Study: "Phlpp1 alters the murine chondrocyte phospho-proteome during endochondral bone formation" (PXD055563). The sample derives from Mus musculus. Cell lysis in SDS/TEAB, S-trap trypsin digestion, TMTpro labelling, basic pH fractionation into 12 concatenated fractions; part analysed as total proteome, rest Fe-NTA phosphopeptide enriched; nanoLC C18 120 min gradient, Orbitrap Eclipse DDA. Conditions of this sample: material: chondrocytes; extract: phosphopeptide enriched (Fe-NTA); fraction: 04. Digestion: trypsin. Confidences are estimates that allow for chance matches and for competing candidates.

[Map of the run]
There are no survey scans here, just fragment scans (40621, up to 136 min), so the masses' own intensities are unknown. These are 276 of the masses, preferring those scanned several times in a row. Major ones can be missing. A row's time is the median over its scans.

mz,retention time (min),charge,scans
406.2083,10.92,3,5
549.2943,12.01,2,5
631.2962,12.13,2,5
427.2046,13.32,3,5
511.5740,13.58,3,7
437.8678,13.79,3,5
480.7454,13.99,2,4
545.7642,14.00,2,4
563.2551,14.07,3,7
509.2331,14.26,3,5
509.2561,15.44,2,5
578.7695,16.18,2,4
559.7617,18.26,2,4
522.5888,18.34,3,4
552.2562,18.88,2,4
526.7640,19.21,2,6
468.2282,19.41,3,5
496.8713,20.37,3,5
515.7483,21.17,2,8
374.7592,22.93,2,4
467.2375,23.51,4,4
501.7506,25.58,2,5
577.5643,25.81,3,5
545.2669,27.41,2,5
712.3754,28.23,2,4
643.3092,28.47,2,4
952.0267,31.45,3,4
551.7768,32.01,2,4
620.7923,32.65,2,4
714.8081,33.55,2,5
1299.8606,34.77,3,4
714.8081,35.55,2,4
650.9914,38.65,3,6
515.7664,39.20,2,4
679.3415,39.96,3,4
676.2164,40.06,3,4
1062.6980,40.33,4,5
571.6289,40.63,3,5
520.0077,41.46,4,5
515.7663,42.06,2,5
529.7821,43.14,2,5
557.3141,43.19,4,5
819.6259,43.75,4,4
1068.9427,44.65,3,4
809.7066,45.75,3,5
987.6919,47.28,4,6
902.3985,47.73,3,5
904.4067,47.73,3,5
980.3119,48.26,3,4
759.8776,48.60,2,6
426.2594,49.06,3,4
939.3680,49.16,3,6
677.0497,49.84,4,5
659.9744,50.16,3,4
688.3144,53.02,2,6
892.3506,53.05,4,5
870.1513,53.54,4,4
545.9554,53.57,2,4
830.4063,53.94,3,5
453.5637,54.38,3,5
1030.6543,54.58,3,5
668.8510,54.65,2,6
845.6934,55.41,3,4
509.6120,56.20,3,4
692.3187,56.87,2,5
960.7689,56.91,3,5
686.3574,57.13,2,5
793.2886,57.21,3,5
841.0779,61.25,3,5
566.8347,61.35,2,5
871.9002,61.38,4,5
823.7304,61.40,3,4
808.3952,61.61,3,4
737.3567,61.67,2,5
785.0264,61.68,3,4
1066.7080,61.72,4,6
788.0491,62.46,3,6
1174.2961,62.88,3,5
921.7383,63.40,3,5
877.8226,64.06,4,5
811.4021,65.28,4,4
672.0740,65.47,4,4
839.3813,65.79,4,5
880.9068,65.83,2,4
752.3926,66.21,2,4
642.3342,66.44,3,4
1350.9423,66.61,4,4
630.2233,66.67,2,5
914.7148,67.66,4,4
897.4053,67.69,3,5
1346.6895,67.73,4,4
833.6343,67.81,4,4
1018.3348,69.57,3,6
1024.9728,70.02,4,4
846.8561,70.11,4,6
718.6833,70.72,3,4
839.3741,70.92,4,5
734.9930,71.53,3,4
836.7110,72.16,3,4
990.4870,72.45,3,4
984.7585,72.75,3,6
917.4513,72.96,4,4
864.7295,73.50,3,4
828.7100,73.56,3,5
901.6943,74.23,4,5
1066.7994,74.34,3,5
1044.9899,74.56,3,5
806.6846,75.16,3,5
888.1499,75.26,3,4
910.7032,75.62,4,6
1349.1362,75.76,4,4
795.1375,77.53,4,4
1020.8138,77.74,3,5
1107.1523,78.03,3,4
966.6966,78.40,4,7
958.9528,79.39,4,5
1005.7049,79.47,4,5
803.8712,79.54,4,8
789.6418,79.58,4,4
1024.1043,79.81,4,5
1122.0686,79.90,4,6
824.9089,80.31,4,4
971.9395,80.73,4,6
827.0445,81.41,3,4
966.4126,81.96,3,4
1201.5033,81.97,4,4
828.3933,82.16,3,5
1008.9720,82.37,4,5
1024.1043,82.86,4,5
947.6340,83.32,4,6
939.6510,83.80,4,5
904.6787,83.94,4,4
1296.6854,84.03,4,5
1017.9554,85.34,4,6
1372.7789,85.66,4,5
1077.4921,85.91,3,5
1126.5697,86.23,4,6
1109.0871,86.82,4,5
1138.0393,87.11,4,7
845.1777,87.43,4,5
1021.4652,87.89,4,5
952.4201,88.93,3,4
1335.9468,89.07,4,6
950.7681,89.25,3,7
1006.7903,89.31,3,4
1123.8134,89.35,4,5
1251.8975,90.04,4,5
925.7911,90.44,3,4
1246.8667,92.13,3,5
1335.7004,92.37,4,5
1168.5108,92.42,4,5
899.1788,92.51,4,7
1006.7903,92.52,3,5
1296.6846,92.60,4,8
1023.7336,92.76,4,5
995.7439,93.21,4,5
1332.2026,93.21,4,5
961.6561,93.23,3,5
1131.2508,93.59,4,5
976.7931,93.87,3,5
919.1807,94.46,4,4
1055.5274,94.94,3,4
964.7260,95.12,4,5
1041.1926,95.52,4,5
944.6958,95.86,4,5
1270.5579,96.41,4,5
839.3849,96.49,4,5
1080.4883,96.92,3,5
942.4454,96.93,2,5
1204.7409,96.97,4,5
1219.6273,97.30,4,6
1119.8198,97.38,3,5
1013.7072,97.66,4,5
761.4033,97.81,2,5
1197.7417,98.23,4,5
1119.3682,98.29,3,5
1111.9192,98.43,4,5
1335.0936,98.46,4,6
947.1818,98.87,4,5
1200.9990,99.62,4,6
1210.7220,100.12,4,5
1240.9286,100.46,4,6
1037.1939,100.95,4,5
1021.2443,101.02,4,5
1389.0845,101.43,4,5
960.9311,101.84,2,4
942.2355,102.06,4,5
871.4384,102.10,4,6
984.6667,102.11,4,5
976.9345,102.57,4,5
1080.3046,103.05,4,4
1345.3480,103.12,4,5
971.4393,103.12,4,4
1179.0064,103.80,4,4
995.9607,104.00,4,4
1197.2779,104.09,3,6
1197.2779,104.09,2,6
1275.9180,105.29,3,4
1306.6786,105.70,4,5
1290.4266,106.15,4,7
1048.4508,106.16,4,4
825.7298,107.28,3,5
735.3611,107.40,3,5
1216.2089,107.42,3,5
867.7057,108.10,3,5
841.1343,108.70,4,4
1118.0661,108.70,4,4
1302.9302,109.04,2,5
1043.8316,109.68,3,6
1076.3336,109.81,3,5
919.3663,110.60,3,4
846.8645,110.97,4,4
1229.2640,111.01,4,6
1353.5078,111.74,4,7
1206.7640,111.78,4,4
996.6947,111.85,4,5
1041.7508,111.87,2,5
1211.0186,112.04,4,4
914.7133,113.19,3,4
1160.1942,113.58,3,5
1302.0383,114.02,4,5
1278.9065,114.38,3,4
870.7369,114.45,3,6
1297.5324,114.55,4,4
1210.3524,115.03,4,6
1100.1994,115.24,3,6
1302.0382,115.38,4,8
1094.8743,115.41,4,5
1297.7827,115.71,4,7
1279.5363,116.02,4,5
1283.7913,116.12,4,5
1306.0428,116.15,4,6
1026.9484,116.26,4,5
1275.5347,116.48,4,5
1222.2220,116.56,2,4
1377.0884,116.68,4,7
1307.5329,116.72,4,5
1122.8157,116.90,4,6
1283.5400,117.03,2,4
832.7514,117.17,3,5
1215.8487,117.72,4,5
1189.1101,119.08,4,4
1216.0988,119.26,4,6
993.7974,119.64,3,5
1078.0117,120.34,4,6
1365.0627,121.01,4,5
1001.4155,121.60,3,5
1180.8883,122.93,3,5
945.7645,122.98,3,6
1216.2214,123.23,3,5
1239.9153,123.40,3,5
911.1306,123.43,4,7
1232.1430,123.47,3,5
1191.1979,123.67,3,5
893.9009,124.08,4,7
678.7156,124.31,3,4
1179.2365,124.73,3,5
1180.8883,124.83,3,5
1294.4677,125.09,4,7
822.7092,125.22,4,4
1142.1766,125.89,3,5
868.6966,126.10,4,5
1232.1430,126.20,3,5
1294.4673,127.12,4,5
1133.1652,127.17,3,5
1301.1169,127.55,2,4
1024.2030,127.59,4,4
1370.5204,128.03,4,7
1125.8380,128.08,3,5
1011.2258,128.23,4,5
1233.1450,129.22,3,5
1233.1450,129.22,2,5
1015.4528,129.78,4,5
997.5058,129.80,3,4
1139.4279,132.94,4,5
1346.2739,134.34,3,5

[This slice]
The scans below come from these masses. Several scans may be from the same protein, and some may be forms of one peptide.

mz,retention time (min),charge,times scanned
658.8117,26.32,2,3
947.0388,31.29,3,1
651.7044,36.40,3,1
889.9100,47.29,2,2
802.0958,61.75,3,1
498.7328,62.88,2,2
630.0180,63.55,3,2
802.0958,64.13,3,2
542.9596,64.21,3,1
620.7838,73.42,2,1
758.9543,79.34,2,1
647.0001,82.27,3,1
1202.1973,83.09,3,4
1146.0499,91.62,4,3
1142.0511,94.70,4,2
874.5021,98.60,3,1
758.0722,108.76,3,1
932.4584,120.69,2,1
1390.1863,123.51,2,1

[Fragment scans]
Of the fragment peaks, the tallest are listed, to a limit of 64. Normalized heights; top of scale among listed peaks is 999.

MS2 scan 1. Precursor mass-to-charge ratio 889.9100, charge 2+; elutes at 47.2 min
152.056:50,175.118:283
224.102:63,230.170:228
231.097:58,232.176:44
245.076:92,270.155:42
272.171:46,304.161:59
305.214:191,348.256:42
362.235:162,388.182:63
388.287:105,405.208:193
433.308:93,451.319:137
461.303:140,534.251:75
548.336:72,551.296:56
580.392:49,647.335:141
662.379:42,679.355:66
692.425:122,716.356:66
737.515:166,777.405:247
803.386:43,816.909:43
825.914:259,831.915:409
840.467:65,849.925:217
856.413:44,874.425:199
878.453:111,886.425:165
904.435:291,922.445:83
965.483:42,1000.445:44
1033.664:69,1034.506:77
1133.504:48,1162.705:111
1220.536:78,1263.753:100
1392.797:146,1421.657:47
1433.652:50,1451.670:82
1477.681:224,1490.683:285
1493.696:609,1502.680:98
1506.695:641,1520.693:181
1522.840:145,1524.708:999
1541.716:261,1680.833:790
Peaks accounted for: 175.118 y1 | 304.161 y2 | 305.214 tag ion | 362.235 b1 | 388.182 y3-NH3 | 405.208 y3 | 433.308 a2 | 461.303 b2 | 534.251 y4 | 548.336 b3 | 647.335 y5 | 662.379 b4 | 716.356 y6-H3PO4 | 777.405 b5 | 803.386 y7-H3PO4 | 878.453 b6 | 904.435 y8-H3PO4 | 965.483 b7 | 1034.506 b8-H3PO4 | 1133.504 y10-H3PO4 | 1220.536 y11-H3PO4
Peptide: [+304.2071]-GVSNDTSS[+79.9663]LETER
Certainty: confident
Protein: Histone-lysine N-methyltransferase EHMT2 (Ehmt2, Q9Z148)

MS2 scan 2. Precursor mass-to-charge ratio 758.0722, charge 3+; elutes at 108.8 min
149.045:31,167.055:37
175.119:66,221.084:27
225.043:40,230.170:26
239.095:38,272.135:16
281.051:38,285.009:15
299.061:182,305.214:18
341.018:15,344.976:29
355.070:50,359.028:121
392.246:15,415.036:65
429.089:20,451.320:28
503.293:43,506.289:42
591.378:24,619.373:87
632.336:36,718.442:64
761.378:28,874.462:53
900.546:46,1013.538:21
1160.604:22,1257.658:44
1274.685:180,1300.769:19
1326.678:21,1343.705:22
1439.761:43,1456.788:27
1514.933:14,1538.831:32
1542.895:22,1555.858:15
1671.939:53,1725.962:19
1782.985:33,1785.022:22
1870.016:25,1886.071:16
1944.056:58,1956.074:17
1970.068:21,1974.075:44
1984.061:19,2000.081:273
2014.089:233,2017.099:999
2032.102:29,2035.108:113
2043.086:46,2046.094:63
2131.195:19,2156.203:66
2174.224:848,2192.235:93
Peaks accounted for: 175.119 y1 | 272.135 y2-NH3 | 305.214 tag ion | 392.246 b1 | 503.293 y4 | 506.289 b3 | 591.378 a4 | 619.373 b4 | 632.336 y5 | 718.442 b5 | 761.378 y6 | 874.462 y7 | 900.546 b7-H3PO4 | 1013.538 y8-NH3 | 1160.604 y9-NH3 | 1257.658 y10-NH3 | 1274.685 y10 | 1300.769 b10-H3PO4 | 1343.705 y11-H3PO4 | 1456.788 y12-H3PO4 | 1542.895 b12-H3PO4 | 1555.858 y13-H3PO4 | 1671.939 b13-H3PO4 | 1725.962 y15-H3PO4 | 1782.985 y16-H3PO4 | 1785.022 b14-H3PO4 | 1886.071 b15-H3PO4 | 1984.061 b15
Peptide: [+304.2071]-SGGIVIS[+79.9663]PFRLEELTNR
Certainty: confident
Protein: Coiled-coil domain-containing protein 6 (Ccdc6, D3YZP9)

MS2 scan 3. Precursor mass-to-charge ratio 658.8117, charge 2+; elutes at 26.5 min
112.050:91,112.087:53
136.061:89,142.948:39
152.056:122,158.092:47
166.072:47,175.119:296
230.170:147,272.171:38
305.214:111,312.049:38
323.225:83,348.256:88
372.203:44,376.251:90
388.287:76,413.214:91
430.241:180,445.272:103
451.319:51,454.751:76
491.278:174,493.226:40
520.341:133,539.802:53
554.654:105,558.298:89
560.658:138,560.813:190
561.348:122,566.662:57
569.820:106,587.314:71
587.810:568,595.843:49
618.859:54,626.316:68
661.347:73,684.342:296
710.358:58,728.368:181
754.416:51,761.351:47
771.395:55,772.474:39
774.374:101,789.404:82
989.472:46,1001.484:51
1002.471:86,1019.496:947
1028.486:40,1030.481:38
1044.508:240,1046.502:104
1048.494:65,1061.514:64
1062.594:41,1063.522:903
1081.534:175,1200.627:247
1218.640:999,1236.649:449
Peaks accounted for: 112.087 immonium R-NH3 | 158.092 y1-NH3 | 175.119 y1 | 305.214 tag ion | 348.256 a1 | 376.251 b1 | 413.214 y4-NH3 | 430.241 y4 | 491.278 b2 | 558.298 y5 | 661.347 b4-H3PO4 | 728.368 y7-H3PO4 | 789.404 b5-H3PO4
Peptide: [+304.2071]-ADTS[+79.9663]QPSAR
Certainty: possible
Competing matches: [+304.2071]-ADT[+79.9663]SQPSAR - possible
Protein: Histone-lysine N-methyltransferase EHMT2 (Ehmt2, Q9Z148)

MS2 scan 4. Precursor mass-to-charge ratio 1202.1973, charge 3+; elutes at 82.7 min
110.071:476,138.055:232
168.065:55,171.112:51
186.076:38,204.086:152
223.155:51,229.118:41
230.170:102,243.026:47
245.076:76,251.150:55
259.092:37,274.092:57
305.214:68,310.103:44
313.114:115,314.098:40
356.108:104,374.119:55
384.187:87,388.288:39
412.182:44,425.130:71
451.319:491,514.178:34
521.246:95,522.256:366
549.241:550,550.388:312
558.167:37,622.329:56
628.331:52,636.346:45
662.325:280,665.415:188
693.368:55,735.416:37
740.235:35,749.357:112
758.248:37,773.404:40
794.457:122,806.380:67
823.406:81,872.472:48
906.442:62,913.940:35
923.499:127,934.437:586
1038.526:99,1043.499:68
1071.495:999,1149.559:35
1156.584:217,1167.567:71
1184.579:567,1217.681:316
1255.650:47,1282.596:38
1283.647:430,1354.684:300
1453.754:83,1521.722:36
Peaks accounted for: no ion series assigned
Peptide: unassigned

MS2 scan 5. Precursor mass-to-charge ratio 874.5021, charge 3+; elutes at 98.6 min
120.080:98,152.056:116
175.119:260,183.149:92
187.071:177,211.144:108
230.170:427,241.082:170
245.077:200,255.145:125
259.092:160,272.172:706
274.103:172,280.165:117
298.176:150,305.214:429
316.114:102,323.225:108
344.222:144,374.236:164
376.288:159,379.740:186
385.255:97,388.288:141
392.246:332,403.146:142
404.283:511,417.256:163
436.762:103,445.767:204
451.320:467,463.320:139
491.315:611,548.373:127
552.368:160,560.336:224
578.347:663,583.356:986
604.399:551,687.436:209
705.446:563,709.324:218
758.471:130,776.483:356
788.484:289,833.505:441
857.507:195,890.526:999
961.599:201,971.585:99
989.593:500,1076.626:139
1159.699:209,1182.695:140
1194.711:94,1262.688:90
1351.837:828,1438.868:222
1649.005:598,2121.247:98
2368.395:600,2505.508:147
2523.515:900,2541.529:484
Peaks accounted for: 175.119 y1 | 255.145 y2-NH3 | 272.172 y2 | 280.165 int. SPL-H2O | 298.176 int. SPL | 305.214 tag ion | 376.288 a1 | 385.255 y3 | 404.283 b1 | 463.320 a2 | 491.315 b2 | 560.336 b3-H2O | 578.347 b3 | 583.356 y5 | 776.483 y12-H3PO4(2+) | 788.484 b5 | 857.507 b6-H2O | 1351.837 y10-H3PO4 | 1438.868 y11-H3PO4 | 1649.005 y13-H3PO4
Peptide: [+304.2071]-VSSPLSPLSPGIK[+304.2071]S[+79.9663]PTIPR
Certainty: probable
Protein: CTTNBP2 N-terminal-like protein (Cttnbp2nl, Q99LJ0)

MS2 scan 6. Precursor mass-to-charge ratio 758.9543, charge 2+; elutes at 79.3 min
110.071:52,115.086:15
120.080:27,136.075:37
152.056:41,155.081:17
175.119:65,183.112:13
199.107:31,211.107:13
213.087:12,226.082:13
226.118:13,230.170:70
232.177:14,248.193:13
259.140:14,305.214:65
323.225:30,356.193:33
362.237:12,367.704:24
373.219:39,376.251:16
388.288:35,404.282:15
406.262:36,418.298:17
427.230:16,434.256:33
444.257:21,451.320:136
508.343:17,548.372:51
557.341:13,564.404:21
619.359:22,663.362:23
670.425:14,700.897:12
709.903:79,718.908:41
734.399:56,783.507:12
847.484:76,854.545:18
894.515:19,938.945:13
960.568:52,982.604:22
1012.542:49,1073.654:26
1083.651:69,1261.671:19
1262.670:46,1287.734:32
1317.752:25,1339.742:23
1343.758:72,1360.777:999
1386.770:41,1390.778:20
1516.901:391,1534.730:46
Peaks accounted for: 175.119 y1 | 259.140 y2-NH3 | 305.214 tag ion | 356.193 y3-NH3 | 373.219 y3 | 406.262 a1 | 427.230 y4-NH3 | 434.256 b1 | 444.257 y4 | 557.341 y5 | 663.362 b3 | 670.425 y6 | 734.399 b4 | 783.507 y7 | 847.484 b5 | 854.545 y8 | 960.568 b6 | 982.604 y9 | 1073.654 b7 | 1083.651 y10 | 1516.901 prec
Peptide: [+304.2071]-ETQALILAPTR
Certainty: confident
Protein: Eukaryotic initiation factor 4A-III (Eif4a3, Q91VC3)

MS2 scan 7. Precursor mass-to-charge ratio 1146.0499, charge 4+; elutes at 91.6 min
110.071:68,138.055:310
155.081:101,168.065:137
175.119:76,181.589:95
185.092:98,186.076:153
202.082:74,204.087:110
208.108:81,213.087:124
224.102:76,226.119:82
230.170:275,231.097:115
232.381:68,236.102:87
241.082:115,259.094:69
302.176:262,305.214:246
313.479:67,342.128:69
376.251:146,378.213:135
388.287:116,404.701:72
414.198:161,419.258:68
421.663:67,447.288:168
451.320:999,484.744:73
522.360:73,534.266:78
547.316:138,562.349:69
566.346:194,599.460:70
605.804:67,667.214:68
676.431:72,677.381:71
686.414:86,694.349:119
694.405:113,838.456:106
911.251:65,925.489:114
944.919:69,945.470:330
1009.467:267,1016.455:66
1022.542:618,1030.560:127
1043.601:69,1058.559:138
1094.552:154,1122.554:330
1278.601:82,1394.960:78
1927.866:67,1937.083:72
Peaks accounted for: 202.082 int. GGS | 305.214 tag ion | 414.198 int. QPST | 419.258 b1 | 451.320 y1 | 547.316 b2 | 566.346 y2 | 677.381 y3-NH3 | 694.349 b3 | 694.405 y3 | 838.456 y5 | 925.489 y6 | 945.470 b7-CH4SO | 1009.467 b7 | 1022.542 y7 | 1058.559 b8-CH4SO | 1094.552 a8 | 1122.554 b8 | 1278.601 b10-H3PO4
Peptide: [+304.2071]-NQM[+15.9949]GGSNISS[+79.9663]PGLQPSTQLSNLGSTETLEETPSGSQDK[+304.2071]
Certainty: possible
Competing matches: [+304.2071]-NQM[+15.9949]GGSNIS[+79.9663]SPGLQPSTQLSNLGSTETLEETPSGSQDK[+304.2071] - unlikely; [+304.2071]-NQM[+15.9949]GGSNISSPGLQPSTQLSNLGSTETLEET[+79.9663]PSGSQDK[+304.2071] - unlikely; [+304.2071]-NQM[+15.9949]GGSNISSPGLQPS[+79.9663]TQLSNLGSTETLEETPSGSQDK[+304.2071] - unlikely
Protein: mRNA-decapping enzyme 1A (Dcp1a, Q91YD3), if the peptide is right

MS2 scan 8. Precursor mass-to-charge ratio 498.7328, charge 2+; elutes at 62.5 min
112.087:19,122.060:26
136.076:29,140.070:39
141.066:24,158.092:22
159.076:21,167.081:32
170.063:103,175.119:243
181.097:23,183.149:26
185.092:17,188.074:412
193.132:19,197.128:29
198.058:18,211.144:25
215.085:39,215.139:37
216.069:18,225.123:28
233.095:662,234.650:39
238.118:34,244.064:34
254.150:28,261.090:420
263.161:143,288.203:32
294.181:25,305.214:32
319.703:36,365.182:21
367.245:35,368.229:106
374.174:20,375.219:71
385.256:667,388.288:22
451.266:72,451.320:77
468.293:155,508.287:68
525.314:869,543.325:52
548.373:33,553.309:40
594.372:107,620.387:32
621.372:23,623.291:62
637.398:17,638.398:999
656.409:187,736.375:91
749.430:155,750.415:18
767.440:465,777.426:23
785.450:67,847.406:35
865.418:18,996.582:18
Peaks accounted for: 112.087 immonium R-NH3 | 158.092 y1-NH3 | 175.119 y1 | 183.149 int. LP-CO | 211.144 int. LP | 233.095 a2 | 261.090 b2 | 263.161 y5-H3PO4(2+) | 288.203 y2 | 319.703 y6-H3PO4(2+) | 374.174 b3 | 525.314 y5-H3PO4 | 623.291 y5 | 638.398 y6-H3PO4 | 736.375 y6
Peptide: [+42.0106]-M[+15.9949]ALPGT[+79.9663]LR
Certainty: probable
Competing matches: [+42.0106]-M[+15.9949]ALGPT[+79.9663]LR - unlikely
Protein: Protein tyrosine phosphatase receptor type C-associated protein (Ptprcap, Q64697)

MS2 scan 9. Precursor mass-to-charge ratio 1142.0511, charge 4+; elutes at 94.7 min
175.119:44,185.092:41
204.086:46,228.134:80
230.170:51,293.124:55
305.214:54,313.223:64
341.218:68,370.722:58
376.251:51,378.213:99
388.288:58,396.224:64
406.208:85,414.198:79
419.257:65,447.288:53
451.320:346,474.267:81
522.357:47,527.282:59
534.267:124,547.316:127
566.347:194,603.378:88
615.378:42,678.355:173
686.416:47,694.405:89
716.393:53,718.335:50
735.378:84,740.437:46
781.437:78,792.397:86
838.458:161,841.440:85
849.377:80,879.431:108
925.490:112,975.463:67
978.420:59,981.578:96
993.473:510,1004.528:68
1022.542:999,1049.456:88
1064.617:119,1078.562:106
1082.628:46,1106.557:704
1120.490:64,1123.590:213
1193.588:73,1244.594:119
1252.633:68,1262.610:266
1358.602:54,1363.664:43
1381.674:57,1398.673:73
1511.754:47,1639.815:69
Peaks accounted for: 185.092 int. PS | 228.134 int. NI | 305.214 tag ion | 396.224 int. PGLQ | 414.198 int. QPST | 419.257 b1 | 451.320 y1 | 527.282 int. PSTQL | 547.316 b2 | 566.347 y2 | 678.355 b3 | 694.405 y3 | 735.378 b4 | 781.437 y4 | 792.397 b5 | 838.458 y5 | 879.431 b6 | 925.490 y6 | 975.463 b7-H2O | 993.473 b7 | 1004.528 y7-H2O | 1022.542 y7 | 1078.562 a8 | 1106.557 b8 | 1123.590 y8 | 1193.588 b9 | 1252.633 y9 | 1262.610 b10-H3PO4 | 1363.664 y10-H2O | 1381.674 y10
Peptide: [+304.2071]-NQMGGSNISS[+79.9663]PGLQPSTQLSNLGSTETLEETPSGSQDK[+304.2071]
Certainty: possible
Competing matches: [+304.2071]-NQMGGSNISSPGLQPS[+79.9663]TQLSNLGSTETLEETPSGSQDK[+304.2071] - unlikely; [+304.2071]-NQMGGSNISSPGLQPSTQLS[+79.9663]NLGSTETLEETPSGSQDK[+304.2071] - unlikely; [+304.2071]-NQMGGSNISSPGLQPSTQLSNLGS[+79.9663]TETLEETPSGSQDK[+304.2071] - unlikely
Protein: mRNA-decapping enzyme 1A (Dcp1a, Q91YD3)

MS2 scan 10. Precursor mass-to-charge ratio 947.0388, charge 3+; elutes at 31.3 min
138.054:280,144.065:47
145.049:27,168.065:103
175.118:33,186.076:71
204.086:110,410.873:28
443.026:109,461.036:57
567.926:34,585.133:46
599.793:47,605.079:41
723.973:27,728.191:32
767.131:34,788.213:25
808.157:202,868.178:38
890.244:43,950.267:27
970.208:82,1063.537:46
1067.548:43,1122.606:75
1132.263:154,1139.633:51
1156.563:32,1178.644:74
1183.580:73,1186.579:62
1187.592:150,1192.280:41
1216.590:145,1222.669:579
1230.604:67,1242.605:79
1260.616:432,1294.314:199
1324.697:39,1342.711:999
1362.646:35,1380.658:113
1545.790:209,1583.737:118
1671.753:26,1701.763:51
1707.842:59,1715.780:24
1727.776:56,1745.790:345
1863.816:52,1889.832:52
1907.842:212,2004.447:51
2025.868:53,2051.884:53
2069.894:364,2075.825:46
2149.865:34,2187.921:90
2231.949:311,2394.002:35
Peaks accounted for: no ion series assigned
Peptide: unassigned

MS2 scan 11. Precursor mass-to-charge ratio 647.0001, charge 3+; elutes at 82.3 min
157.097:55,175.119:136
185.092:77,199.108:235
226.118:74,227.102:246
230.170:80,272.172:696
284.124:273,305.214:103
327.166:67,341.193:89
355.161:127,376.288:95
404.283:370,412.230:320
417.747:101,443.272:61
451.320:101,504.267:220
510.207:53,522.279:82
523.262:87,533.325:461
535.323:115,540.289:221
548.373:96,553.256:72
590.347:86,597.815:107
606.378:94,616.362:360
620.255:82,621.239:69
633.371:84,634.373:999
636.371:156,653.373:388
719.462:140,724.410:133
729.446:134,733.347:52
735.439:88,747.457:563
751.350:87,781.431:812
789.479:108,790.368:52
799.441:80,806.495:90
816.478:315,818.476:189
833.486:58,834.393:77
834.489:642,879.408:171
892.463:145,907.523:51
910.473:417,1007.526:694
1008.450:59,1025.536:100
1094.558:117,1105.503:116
Peaks accounted for: 157.097 int. SP-CO | 175.119 y1 | 185.092 int. SP | 199.108 int. PE-CO | 227.102 int. PE | 272.172 y2 | 284.124 int. PEG | 305.214 tag ion | 341.193 y3-H3PO4 | 355.161 int. PEGA | 376.288 a1 | 404.283 b1 | 412.230 y4-H3PO4 | 504.267 y10-H3PO4(2+) | 510.207 y4 | 533.325 b2 | 540.289 y5-H3PO4 | 553.256 y10(2+) | 606.378 a3 | 616.362 b3-H2O | 620.255 y5-H2O | 621.239 y5-NH3 | 634.373 b3 | 653.373 y6-H3PO4 | 719.462 a4 | 724.410 y7-H3PO4 | 729.446 b4-H2O | 747.457 b4 | 751.350 y6 | 781.431 y8-H3PO4 | 806.495 a5 | 816.478 b5-H2O | 834.489 b5 | 879.408 y8 | 910.473 y9-H3PO4 | 1007.526 y10-H3PO4 | 1008.450 y9 | 1094.558 y11-H3PO4 | 1105.503 y10
Peptide: [+304.2071]-VETLSPEGALQAS[+79.9663]PR
Certainty: confident
Protein: Forkhead box protein C2 (Foxc2, Q61850)

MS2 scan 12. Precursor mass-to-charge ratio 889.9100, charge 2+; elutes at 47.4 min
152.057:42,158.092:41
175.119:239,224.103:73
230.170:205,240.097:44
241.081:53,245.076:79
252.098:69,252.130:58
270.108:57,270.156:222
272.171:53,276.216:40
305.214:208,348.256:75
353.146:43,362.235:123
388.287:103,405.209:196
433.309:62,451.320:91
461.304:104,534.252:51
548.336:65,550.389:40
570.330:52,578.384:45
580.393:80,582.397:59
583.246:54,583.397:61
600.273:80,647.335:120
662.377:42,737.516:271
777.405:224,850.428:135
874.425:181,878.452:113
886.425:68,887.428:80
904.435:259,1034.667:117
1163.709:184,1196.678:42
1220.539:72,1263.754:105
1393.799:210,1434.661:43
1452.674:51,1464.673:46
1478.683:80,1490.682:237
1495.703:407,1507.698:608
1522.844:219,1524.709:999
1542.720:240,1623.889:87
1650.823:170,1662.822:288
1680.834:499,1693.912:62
Same precursor as scan 1 and at about the same time. Shared peaks include that scan's b3, b4, b5, b6, y1, y3, y4 and y5.
Peaks accounted for: 158.092 y1-NH3 | 175.119 y1 | 305.214 tag ion | 362.235 b1 | 405.209 y3 | 433.309 a2 | 461.304 b2 | 534.252 y4 | 548.336 b3 | 647.335 y5 | 662.377 b4 | 777.405 b5 | 878.452 b6 | 904.435 y8-H3PO4 | 1220.539 y11-H3PO4
Peptide: [+304.2071]-GVSNDTSS[+79.9663]LETER
Certainty: possible
Competing matches: [+304.2071]-GVSNDTS[+79.9663]SLETER - unlikely
Protein: Histone-lysine N-methyltransferase EHMT2 (Ehmt2, Q9Z148)

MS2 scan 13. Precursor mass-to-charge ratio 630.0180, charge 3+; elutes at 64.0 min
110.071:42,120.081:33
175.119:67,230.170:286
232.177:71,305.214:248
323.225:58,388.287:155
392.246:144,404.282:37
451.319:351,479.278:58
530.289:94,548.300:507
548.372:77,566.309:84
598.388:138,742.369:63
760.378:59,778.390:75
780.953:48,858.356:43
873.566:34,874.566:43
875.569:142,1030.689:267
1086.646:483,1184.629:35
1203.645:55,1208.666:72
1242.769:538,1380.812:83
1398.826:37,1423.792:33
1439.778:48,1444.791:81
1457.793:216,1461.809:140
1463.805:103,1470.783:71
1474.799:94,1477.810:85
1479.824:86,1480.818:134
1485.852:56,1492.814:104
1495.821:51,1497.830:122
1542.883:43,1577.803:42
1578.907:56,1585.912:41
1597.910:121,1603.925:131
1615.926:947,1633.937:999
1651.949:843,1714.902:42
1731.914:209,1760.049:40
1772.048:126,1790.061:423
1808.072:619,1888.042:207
Peaks accounted for: 120.081 immonium F | 305.214 tag ion | 392.246 b1 | 451.319 y1 | 479.278 b2 | 548.300 b3-H3PO4 | 598.388 y2 | 760.378 b5-H3PO4 | 858.356 b5 | 1030.689 y3 | 1242.769 y5 | 1398.826 y7-H3PO4 | 1888.042 prec
Peptide: [+304.2071]-SSS[+79.9663]PDK[+304.2071]FK[+304.2071]
Certainty: confident
Protein: Coiled-coil domain-containing protein 6 (Ccdc6, D3YZP9)

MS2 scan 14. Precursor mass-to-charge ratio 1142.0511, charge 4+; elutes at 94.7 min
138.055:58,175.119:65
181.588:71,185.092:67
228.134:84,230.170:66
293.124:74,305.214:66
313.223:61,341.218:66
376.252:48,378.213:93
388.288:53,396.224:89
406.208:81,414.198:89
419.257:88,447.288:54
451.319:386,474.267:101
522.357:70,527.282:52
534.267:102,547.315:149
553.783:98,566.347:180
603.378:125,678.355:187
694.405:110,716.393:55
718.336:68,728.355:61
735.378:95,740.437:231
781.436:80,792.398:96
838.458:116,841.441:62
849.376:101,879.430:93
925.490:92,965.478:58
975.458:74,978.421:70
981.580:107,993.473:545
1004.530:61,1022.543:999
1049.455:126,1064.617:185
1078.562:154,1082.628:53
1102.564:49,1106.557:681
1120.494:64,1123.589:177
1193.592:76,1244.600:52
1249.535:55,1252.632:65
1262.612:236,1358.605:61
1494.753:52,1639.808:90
Peaks accounted for: 185.092 int. PS | 228.134 int. NI | 305.214 tag ion | 396.224 int. PGLQ | 414.198 int. QPST | 419.257 b1 | 451.319 y1 | 527.282 int. PSTQL | 547.315 b2 | 553.783 y8-NH3(2+) | 566.347 y2 | 678.355 b3 | 694.405 y3 | 735.378 b4 | 781.436 y4 | 792.398 b5 | 838.458 y5 | 879.430 b6 | 925.490 y6 | 965.478 a7 | 975.458 b7-H2O | 993.473 b7 | 1004.530 y7-H2O | 1022.543 y7 | 1078.562 a8 | 1106.557 b8 | 1123.589 y8 | 1193.592 b9 | 1252.632 y9 | 1262.612 b10-H3PO4 | 1494.753 y11
Peptide: [+304.2071]-NQMGGSNISS[+79.9663]PGLQPSTQLSNLGSTETLEETPSGSQDK[+304.2071]
Certainty: likely
Competing matches: [+304.2071]-NQMGGSNISSPGLQPS[+79.9663]TQLSNLGSTETLEETPSGSQDK[+304.2071] - unlikely; [+304.2071]-NQMGGSNISSPGLQPSTQLS[+79.9663]NLGSTETLEETPSGSQDK[+304.2071] - unlikely; [+304.2071]-NQMGGSNISSPGLQPSTQLSNLGS[+79.9663]TETLEETPSGSQDK[+304.2071] - unlikely
Protein: mRNA-decapping enzyme 1A (Dcp1a, Q91YD3)

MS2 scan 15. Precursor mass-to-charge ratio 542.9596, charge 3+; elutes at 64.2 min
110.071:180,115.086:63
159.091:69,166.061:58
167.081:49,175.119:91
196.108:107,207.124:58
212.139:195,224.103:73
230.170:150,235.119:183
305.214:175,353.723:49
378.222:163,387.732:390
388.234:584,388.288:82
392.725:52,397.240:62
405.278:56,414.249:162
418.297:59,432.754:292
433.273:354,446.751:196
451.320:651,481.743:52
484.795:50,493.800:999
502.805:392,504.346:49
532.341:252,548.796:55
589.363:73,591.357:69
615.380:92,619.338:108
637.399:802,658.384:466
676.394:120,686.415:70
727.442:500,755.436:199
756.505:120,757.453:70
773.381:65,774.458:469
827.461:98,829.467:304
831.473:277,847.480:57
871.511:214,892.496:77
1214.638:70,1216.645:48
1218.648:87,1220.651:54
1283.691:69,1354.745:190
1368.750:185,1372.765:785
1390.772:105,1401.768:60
Peaks accounted for: 110.071 immonium H | 159.091 immonium W | 305.214 tag ion | 387.732 y3(2+) | 405.278 a1 | 433.273 b1 | 446.751 b6-H3PO4(2+) | 451.320 y1 | 504.346 a2 | 532.341 b2 | 589.363 b3 | 637.399 y2 | 658.384 b4-H3PO4 | 755.436 b5-H3PO4 | 774.458 y3 | 871.511 y4 | 892.496 b6-H3PO4
Peptide: [+304.2071]-QVGS[+79.9663]PHWK[+304.2071]
Certainty: confident
Protein: RPA-interacting protein (Rpain, Q9CWY9)

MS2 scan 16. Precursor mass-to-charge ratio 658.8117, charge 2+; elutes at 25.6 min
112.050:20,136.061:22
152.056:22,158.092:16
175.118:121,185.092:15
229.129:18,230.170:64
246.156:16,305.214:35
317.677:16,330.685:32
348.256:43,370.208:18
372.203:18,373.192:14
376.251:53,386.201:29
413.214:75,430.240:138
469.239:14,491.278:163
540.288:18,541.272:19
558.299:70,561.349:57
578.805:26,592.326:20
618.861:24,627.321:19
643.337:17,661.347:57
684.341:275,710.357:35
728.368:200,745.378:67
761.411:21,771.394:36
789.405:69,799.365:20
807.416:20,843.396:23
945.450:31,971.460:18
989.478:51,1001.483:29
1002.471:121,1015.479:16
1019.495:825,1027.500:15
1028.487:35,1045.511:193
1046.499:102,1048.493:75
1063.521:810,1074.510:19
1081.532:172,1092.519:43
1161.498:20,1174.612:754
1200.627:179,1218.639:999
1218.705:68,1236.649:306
Peaks accounted for: 158.092 y1-NH3 | 175.118 y1 | 229.129 y2-NH3 | 246.156 y2 | 305.214 tag ion | 348.256 a1 | 376.251 b1 | 413.214 y4-NH3 | 430.240 y4 | 491.278 b2 | 540.288 y5-H2O | 541.272 y5-NH3 | 558.299 y5 | 592.326 b3 | 627.321 y6-H3PO4 | 661.347 b4-H3PO4 | 728.368 y7-H3PO4 | 789.405 b5-H3PO4 | 843.396 y8-H3PO4
Peptide: [+304.2071]-ADTS[+79.9663]QPSAR
Certainty: confident
Protein: Histone-lysine N-methyltransferase EHMT2 (Ehmt2, Q9Z148)

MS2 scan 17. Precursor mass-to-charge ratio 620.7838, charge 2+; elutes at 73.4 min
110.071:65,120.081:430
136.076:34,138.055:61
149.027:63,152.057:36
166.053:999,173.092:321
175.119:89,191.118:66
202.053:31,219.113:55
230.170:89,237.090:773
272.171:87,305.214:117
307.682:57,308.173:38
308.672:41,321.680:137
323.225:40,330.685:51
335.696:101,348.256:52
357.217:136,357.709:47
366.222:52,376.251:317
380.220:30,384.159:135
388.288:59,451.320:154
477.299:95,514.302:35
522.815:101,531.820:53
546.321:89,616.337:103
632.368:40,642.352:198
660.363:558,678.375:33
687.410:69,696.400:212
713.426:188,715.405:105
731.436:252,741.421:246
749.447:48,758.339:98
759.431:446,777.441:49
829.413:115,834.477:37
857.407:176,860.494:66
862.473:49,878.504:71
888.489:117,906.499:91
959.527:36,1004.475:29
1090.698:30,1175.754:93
Peaks accounted for: 120.081 immonium F | 166.053 y1 | 173.092 y2-CH4SO | 191.118 int. FA-CO | 219.113 int. FA | 237.090 y2 | 305.214 tag ion | 348.256 a1 | 376.251 b1 | 384.159 y3 | 477.299 b2 | 546.321 b3-H3PO4 | 660.363 b4-H3PO4 | 758.339 b4 | 759.431 b5-H3PO4 | 829.413 a5 | 857.407 b5 | 906.499 b6-H3PO4 | 1004.475 b6
Peptide: [+304.2071]-ATS[+79.9663]NVFAM[+15.9949]
Certainty: confident
Protein: Myosin regulatory light chain 12B (Myl12b, Q3THE2) (or a close relative)

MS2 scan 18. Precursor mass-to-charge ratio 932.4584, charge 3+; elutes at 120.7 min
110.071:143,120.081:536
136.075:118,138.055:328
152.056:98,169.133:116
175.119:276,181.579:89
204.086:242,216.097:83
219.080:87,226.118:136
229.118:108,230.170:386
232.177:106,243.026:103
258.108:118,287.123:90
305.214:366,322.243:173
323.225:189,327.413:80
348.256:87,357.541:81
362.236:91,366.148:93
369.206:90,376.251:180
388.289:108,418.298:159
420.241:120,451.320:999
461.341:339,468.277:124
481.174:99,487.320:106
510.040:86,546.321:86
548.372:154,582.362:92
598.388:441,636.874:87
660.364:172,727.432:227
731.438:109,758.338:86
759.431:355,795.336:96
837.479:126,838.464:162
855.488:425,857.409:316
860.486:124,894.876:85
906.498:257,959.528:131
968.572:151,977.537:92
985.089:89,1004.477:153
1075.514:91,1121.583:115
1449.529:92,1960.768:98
Against scan 17, the neutral mass is about 1554.80 Da heavier. Recurring here: scan 17's b1, b4, b5 and b6.
Peaks accounted for: 120.081 immonium F | 216.097 int. QS | 219.080 int. AM[+15.9949] | 258.108 int. QE | 305.214 tag ion | 348.256 a1 | 366.148 int. FAM[+15.9949] | 376.251 b1 | 451.320 y1 | 481.174 int. AM[+15.9949]FD | 546.321 b3-H3PO4 | 598.388 y2 | 660.364 b4-H3PO4 | 727.432 y3 | 758.338 b4 | 759.431 b5-H3PO4 | 837.479 y4-H2O | 838.464 y4-NH3 | 855.488 y4 | 857.409 b5 | 906.498 b6-H3PO4 | 968.572 y5 | 977.537 b7-H3PO4 | 1004.477 b6 | 1075.514 b7
Peptide: [+304.2071]-ATS[+79.9663]NVFAM[+15.9949]FDQSQIQEFK[+304.2071]
Certainty: likely
Competing matches: [+304.2071]-AT[+79.9663]SNVFAM[+15.9949]FDQSQIQEFK[+304.2071] - unlikely
Protein: Myosin regulatory light chain 12B (Myl12b, Q3THE2) (or a close relative)

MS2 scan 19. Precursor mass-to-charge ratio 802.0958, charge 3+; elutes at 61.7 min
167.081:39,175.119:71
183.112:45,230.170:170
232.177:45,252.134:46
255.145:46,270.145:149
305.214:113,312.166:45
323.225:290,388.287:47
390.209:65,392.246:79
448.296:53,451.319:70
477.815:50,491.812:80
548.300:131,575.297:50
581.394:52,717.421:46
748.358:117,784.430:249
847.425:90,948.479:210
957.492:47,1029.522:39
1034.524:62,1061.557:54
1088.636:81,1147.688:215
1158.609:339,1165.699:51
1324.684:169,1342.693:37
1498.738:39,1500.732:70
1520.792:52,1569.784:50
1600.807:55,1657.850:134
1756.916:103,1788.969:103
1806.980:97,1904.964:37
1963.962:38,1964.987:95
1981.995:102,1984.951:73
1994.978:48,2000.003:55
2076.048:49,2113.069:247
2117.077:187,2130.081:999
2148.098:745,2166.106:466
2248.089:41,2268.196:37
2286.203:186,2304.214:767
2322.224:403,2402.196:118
Peaks accounted for: 175.119 y1 | 305.214 tag ion | 390.209 y3 | 448.296 b3(2+) | 491.812 b4(2+) | 748.358 y7 | 847.425 y8 | 948.479 y9 | 1061.557 y10 | 1158.609 y11 | 1324.684 y13-H3PO4 | 1498.738 y15-H3PO4 | 1569.784 y16-H3PO4
Peptide: [+304.2071]-K[+304.2071]ASSPS[+79.9663]PLTVGTAESQR
Certainty: likely
Competing matches: [+304.2071]-K[+304.2071]ASS[+79.9663]PSPLTVGTAESQR - unlikely
Protein: mRNA-decapping enzyme 1A (Dcp1a, Q91YD3)

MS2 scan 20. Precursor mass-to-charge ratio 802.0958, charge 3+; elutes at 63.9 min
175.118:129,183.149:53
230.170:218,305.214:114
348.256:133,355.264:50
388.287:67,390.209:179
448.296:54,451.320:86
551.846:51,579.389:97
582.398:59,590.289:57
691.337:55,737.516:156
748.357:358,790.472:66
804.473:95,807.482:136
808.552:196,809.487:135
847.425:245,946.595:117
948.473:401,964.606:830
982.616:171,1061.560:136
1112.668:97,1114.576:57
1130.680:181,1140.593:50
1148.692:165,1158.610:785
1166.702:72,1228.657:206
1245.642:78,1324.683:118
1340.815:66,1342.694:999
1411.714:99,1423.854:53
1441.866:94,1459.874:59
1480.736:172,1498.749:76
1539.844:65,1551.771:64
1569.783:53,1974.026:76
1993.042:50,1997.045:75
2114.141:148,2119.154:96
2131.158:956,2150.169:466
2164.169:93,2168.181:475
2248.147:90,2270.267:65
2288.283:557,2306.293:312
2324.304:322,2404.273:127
Peaks accounted for: 175.118 y1 | 305.214 tag ion | 390.209 y3 | 448.296 b3(2+) | 590.289 y5 | 691.337 y6 | 737.516 b1 | 748.357 y7 | 808.552 b2 | 847.425 y8 | 948.473 y9 | 964.606 b4-H3PO4 | 1061.560 y10 | 1140.593 y11-H2O | 1148.692 b6-H3PO4 | 1158.610 y11 | 1228.657 b6-H2O | 1245.642 y12 | 1324.683 y13-H2O | 1342.694 y13 | 1411.714 y14-H3PO4 | 1459.874 b9-H3PO4 | 1498.749 y15-H3PO4 | 1539.844 b9-H2O | 1569.783 y16-H3PO4 | 1997.045 b14-H2O | 2404.273 prec
Peptide: [+304.2071]-K[+304.2071]ASS[+79.9663]PSPLTVGTAESQR
Certainty: probable
Competing matches: [+304.2071]-K[+304.2071]ASSPS[+79.9663]PLTVGTAESQR - unlikely
Protein: mRNA-decapping enzyme 1A (Dcp1a, Q91YD3)

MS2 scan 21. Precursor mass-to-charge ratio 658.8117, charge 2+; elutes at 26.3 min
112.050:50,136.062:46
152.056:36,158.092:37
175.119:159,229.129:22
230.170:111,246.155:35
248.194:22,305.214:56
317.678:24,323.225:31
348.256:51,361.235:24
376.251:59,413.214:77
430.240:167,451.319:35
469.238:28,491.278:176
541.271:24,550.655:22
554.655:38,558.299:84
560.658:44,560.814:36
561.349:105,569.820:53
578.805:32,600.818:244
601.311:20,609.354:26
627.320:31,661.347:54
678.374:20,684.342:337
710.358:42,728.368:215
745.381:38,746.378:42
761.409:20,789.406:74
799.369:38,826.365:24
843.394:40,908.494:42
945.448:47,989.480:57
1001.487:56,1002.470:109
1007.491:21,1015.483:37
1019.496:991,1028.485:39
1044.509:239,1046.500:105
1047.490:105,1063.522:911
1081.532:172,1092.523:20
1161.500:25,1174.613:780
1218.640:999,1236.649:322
Same precursor as scan 16. Recurring here: that scan's b1, b2, y1, y2, y4 and y5.
Peaks accounted for: 158.092 y1-NH3 | 175.119 y1 | 229.129 y2-NH3 | 246.155 y2 | 305.214 tag ion | 348.256 a1 | 376.251 b1 | 413.214 y4-NH3 | 430.240 y4 | 491.278 b2 | 541.271 y5-NH3 | 558.299 y5 | 627.320 y6-H3PO4 | 661.347 b4-H3PO4 | 728.368 y7-H3PO4 | 789.406 b5-H3PO4 | 843.394 y8-H3PO4
Peptide: [+304.2071]-ADTS[+79.9663]QPSAR
Certainty: probable
Competing matches: [+304.2071]-ADT[+79.9663]SQPSAR - unlikely
Protein: Histone-lysine N-methyltransferase EHMT2 (Ehmt2, Q9Z148)

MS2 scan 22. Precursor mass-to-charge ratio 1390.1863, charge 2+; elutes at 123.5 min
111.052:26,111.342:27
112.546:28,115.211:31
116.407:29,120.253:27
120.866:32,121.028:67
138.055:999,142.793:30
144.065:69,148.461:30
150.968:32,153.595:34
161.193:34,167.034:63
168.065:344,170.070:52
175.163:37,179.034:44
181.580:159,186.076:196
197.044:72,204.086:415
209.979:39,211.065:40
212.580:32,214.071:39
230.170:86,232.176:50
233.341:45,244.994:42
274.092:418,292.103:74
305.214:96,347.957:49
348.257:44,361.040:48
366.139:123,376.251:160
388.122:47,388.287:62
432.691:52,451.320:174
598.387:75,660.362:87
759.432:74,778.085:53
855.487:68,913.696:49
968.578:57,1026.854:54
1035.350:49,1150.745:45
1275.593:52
Peaks accounted for: 305.214 tag ion | 348.257 a1 | 376.251 b1 | 451.320 y1 | 598.387 y2 | 660.362 b4-H3PO4 | 759.432 b5-H3PO4 | 855.487 y4 | 968.578 y5
Peptide: [+304.2071]-ATS[+79.9663]NVFAMFDQSQIQEFK[+304.2071]
Certainty: likely
Competing matches: [+304.2071]-AT[+79.9663]SNVFAMFDQSQIQEFK[+304.2071] - unlikely
Protein: Myosin regulatory light chain 12B (Myl12b, Q3THE2) (or a close relative)

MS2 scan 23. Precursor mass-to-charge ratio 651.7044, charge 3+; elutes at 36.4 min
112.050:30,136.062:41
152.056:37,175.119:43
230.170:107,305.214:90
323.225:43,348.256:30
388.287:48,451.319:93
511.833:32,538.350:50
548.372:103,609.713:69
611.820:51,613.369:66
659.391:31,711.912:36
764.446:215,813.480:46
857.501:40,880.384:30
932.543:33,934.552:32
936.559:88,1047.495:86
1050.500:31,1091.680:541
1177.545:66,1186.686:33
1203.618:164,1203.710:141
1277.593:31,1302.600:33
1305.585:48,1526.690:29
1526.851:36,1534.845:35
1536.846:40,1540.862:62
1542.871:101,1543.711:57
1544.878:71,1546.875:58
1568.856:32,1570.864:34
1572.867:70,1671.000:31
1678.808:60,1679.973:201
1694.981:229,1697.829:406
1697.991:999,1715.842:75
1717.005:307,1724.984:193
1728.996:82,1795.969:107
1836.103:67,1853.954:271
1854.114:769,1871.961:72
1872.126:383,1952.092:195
Peaks accounted for: 305.214 tag ion | 451.319 y1 | 511.833 b3(2+) | 538.350 y2 | 659.391 b6-H3PO4(2+) | 764.446 y4 | 1091.680 b4-H3PO4
Peptide: [+304.2071]-K[+304.2071]RES[+79.9663]PESK[+304.2071]
Certainty: likely
Protein: WD repeat-containing protein 76 (Wdr76, A6PWY4), if the peptide is right

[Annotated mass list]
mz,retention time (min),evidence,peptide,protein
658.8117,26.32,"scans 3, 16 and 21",[+304.2071]-ADTS[+79.9663]QPSAR,Ehmt2
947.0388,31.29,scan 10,unlabelled,-
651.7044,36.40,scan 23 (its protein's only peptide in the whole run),[+304.2071]-K[+304.2071]RES[+79.9663]PESK[+304.2071] (uncertain),"Wdr76, if the peptide is right (rests on one peptide)"
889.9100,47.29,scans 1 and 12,[+304.2071]-GVSNDTSS[+79.9663]LETER,Ehmt2
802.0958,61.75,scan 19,[+304.2071]-K[+304.2071]ASSPS[+79.9663]PLTVGTAESQR (site uncertain),Dcp1a
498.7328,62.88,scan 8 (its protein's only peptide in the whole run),[+42.0106]-M[+15.9949]ALPGT[+79.9663]LR,Ptprcap (rests on one peptide)
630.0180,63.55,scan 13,[+304.2071]-SSS[+79.9663]PDK[+304.2071]FK[+304.2071],Ccdc6
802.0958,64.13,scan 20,[+304.2071]-K[+304.2071]ASS[+79.9663]PSPLTVGTAESQR (site uncertain),Dcp1a
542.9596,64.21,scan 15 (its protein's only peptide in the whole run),[+304.2071]-QVGS[+79.9663]PHWK[+304.2071],Rpain (rests on one peptide)
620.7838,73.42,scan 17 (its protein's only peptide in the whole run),[+304.2071]-ATS[+79.9663]NVFAM[+15.9949],Myl12b (or a close relative) (rests on one peptide)
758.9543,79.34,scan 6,[+304.2071]-ETQALILAPTR,Eif4a3
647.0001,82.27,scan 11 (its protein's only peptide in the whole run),[+304.2071]-VETLSPEGALQAS[+79.9663]PR,Foxc2 (rests on one peptide)
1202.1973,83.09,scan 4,unlabelled,-
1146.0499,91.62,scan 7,[+304.2071]-NQM[+15.9949]GGSNISS[+79.9663]PGLQPSTQLSNLGSTETLEETPSGSQDK[+304.2071] (only a guess),"Dcp1a, if the peptide is right"
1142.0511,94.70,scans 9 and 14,[+304.2071]-NQMGGSNISS[+79.9663]PGLQPSTQLSNLGSTETLEETPSGSQDK[+304.2071] (site uncertain),Dcp1a
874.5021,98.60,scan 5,[+304.2071]-VSSPLSPLSPGIK[+304.2071]S[+79.9663]PTIPR,Cttnbp2nl
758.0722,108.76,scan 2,[+304.2071]-SGGIVIS[+79.9663]PFRLEELTNR,Ccdc6
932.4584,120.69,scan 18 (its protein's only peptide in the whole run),[+304.2071]-ATS[+79.9663]NVFAM[+15.9949]FDQSQIQEFK[+304.2071] (site uncertain),Myl12b (or a close relative) (rests on one peptide)
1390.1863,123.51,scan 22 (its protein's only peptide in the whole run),[+304.2071]-ATS[+79.9663]NVFAMFDQSQIQEFK[+304.2071] (site uncertain),Myl12b (or a close relative) (rests on one peptide)

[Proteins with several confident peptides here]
- Scans 1, 3, 12, 16 and 21: 2 peptides of Histone-lysine N-methyltransferase EHMT2 (Ehmt2, Q9Z148). These scans cover residues 459-471 and 629-637 of its 1263 residues.
- Scans 2 and 13: 2 peptides of Coiled-coil domain-containing protein 6 (Ccdc6, D3YZP9). These scans cover residues 39-55 and 410-417 of its 469 residues.
- Scans 9, 14, 19 and 20: 2 peptides of mRNA-decapping enzyme 1A (Dcp1a, Q91YD3). These scans cover residues 191-228 and 540-556 of its 602 residues. Scan 7 may belong here too.
- Scans 17, 18 and 22: 2 peptides of Myosin regulatory light chain 12B (Myl12b, Q3THE2). These scans cover residues 18-35 of its 172 residues. Each could also come from a close relative.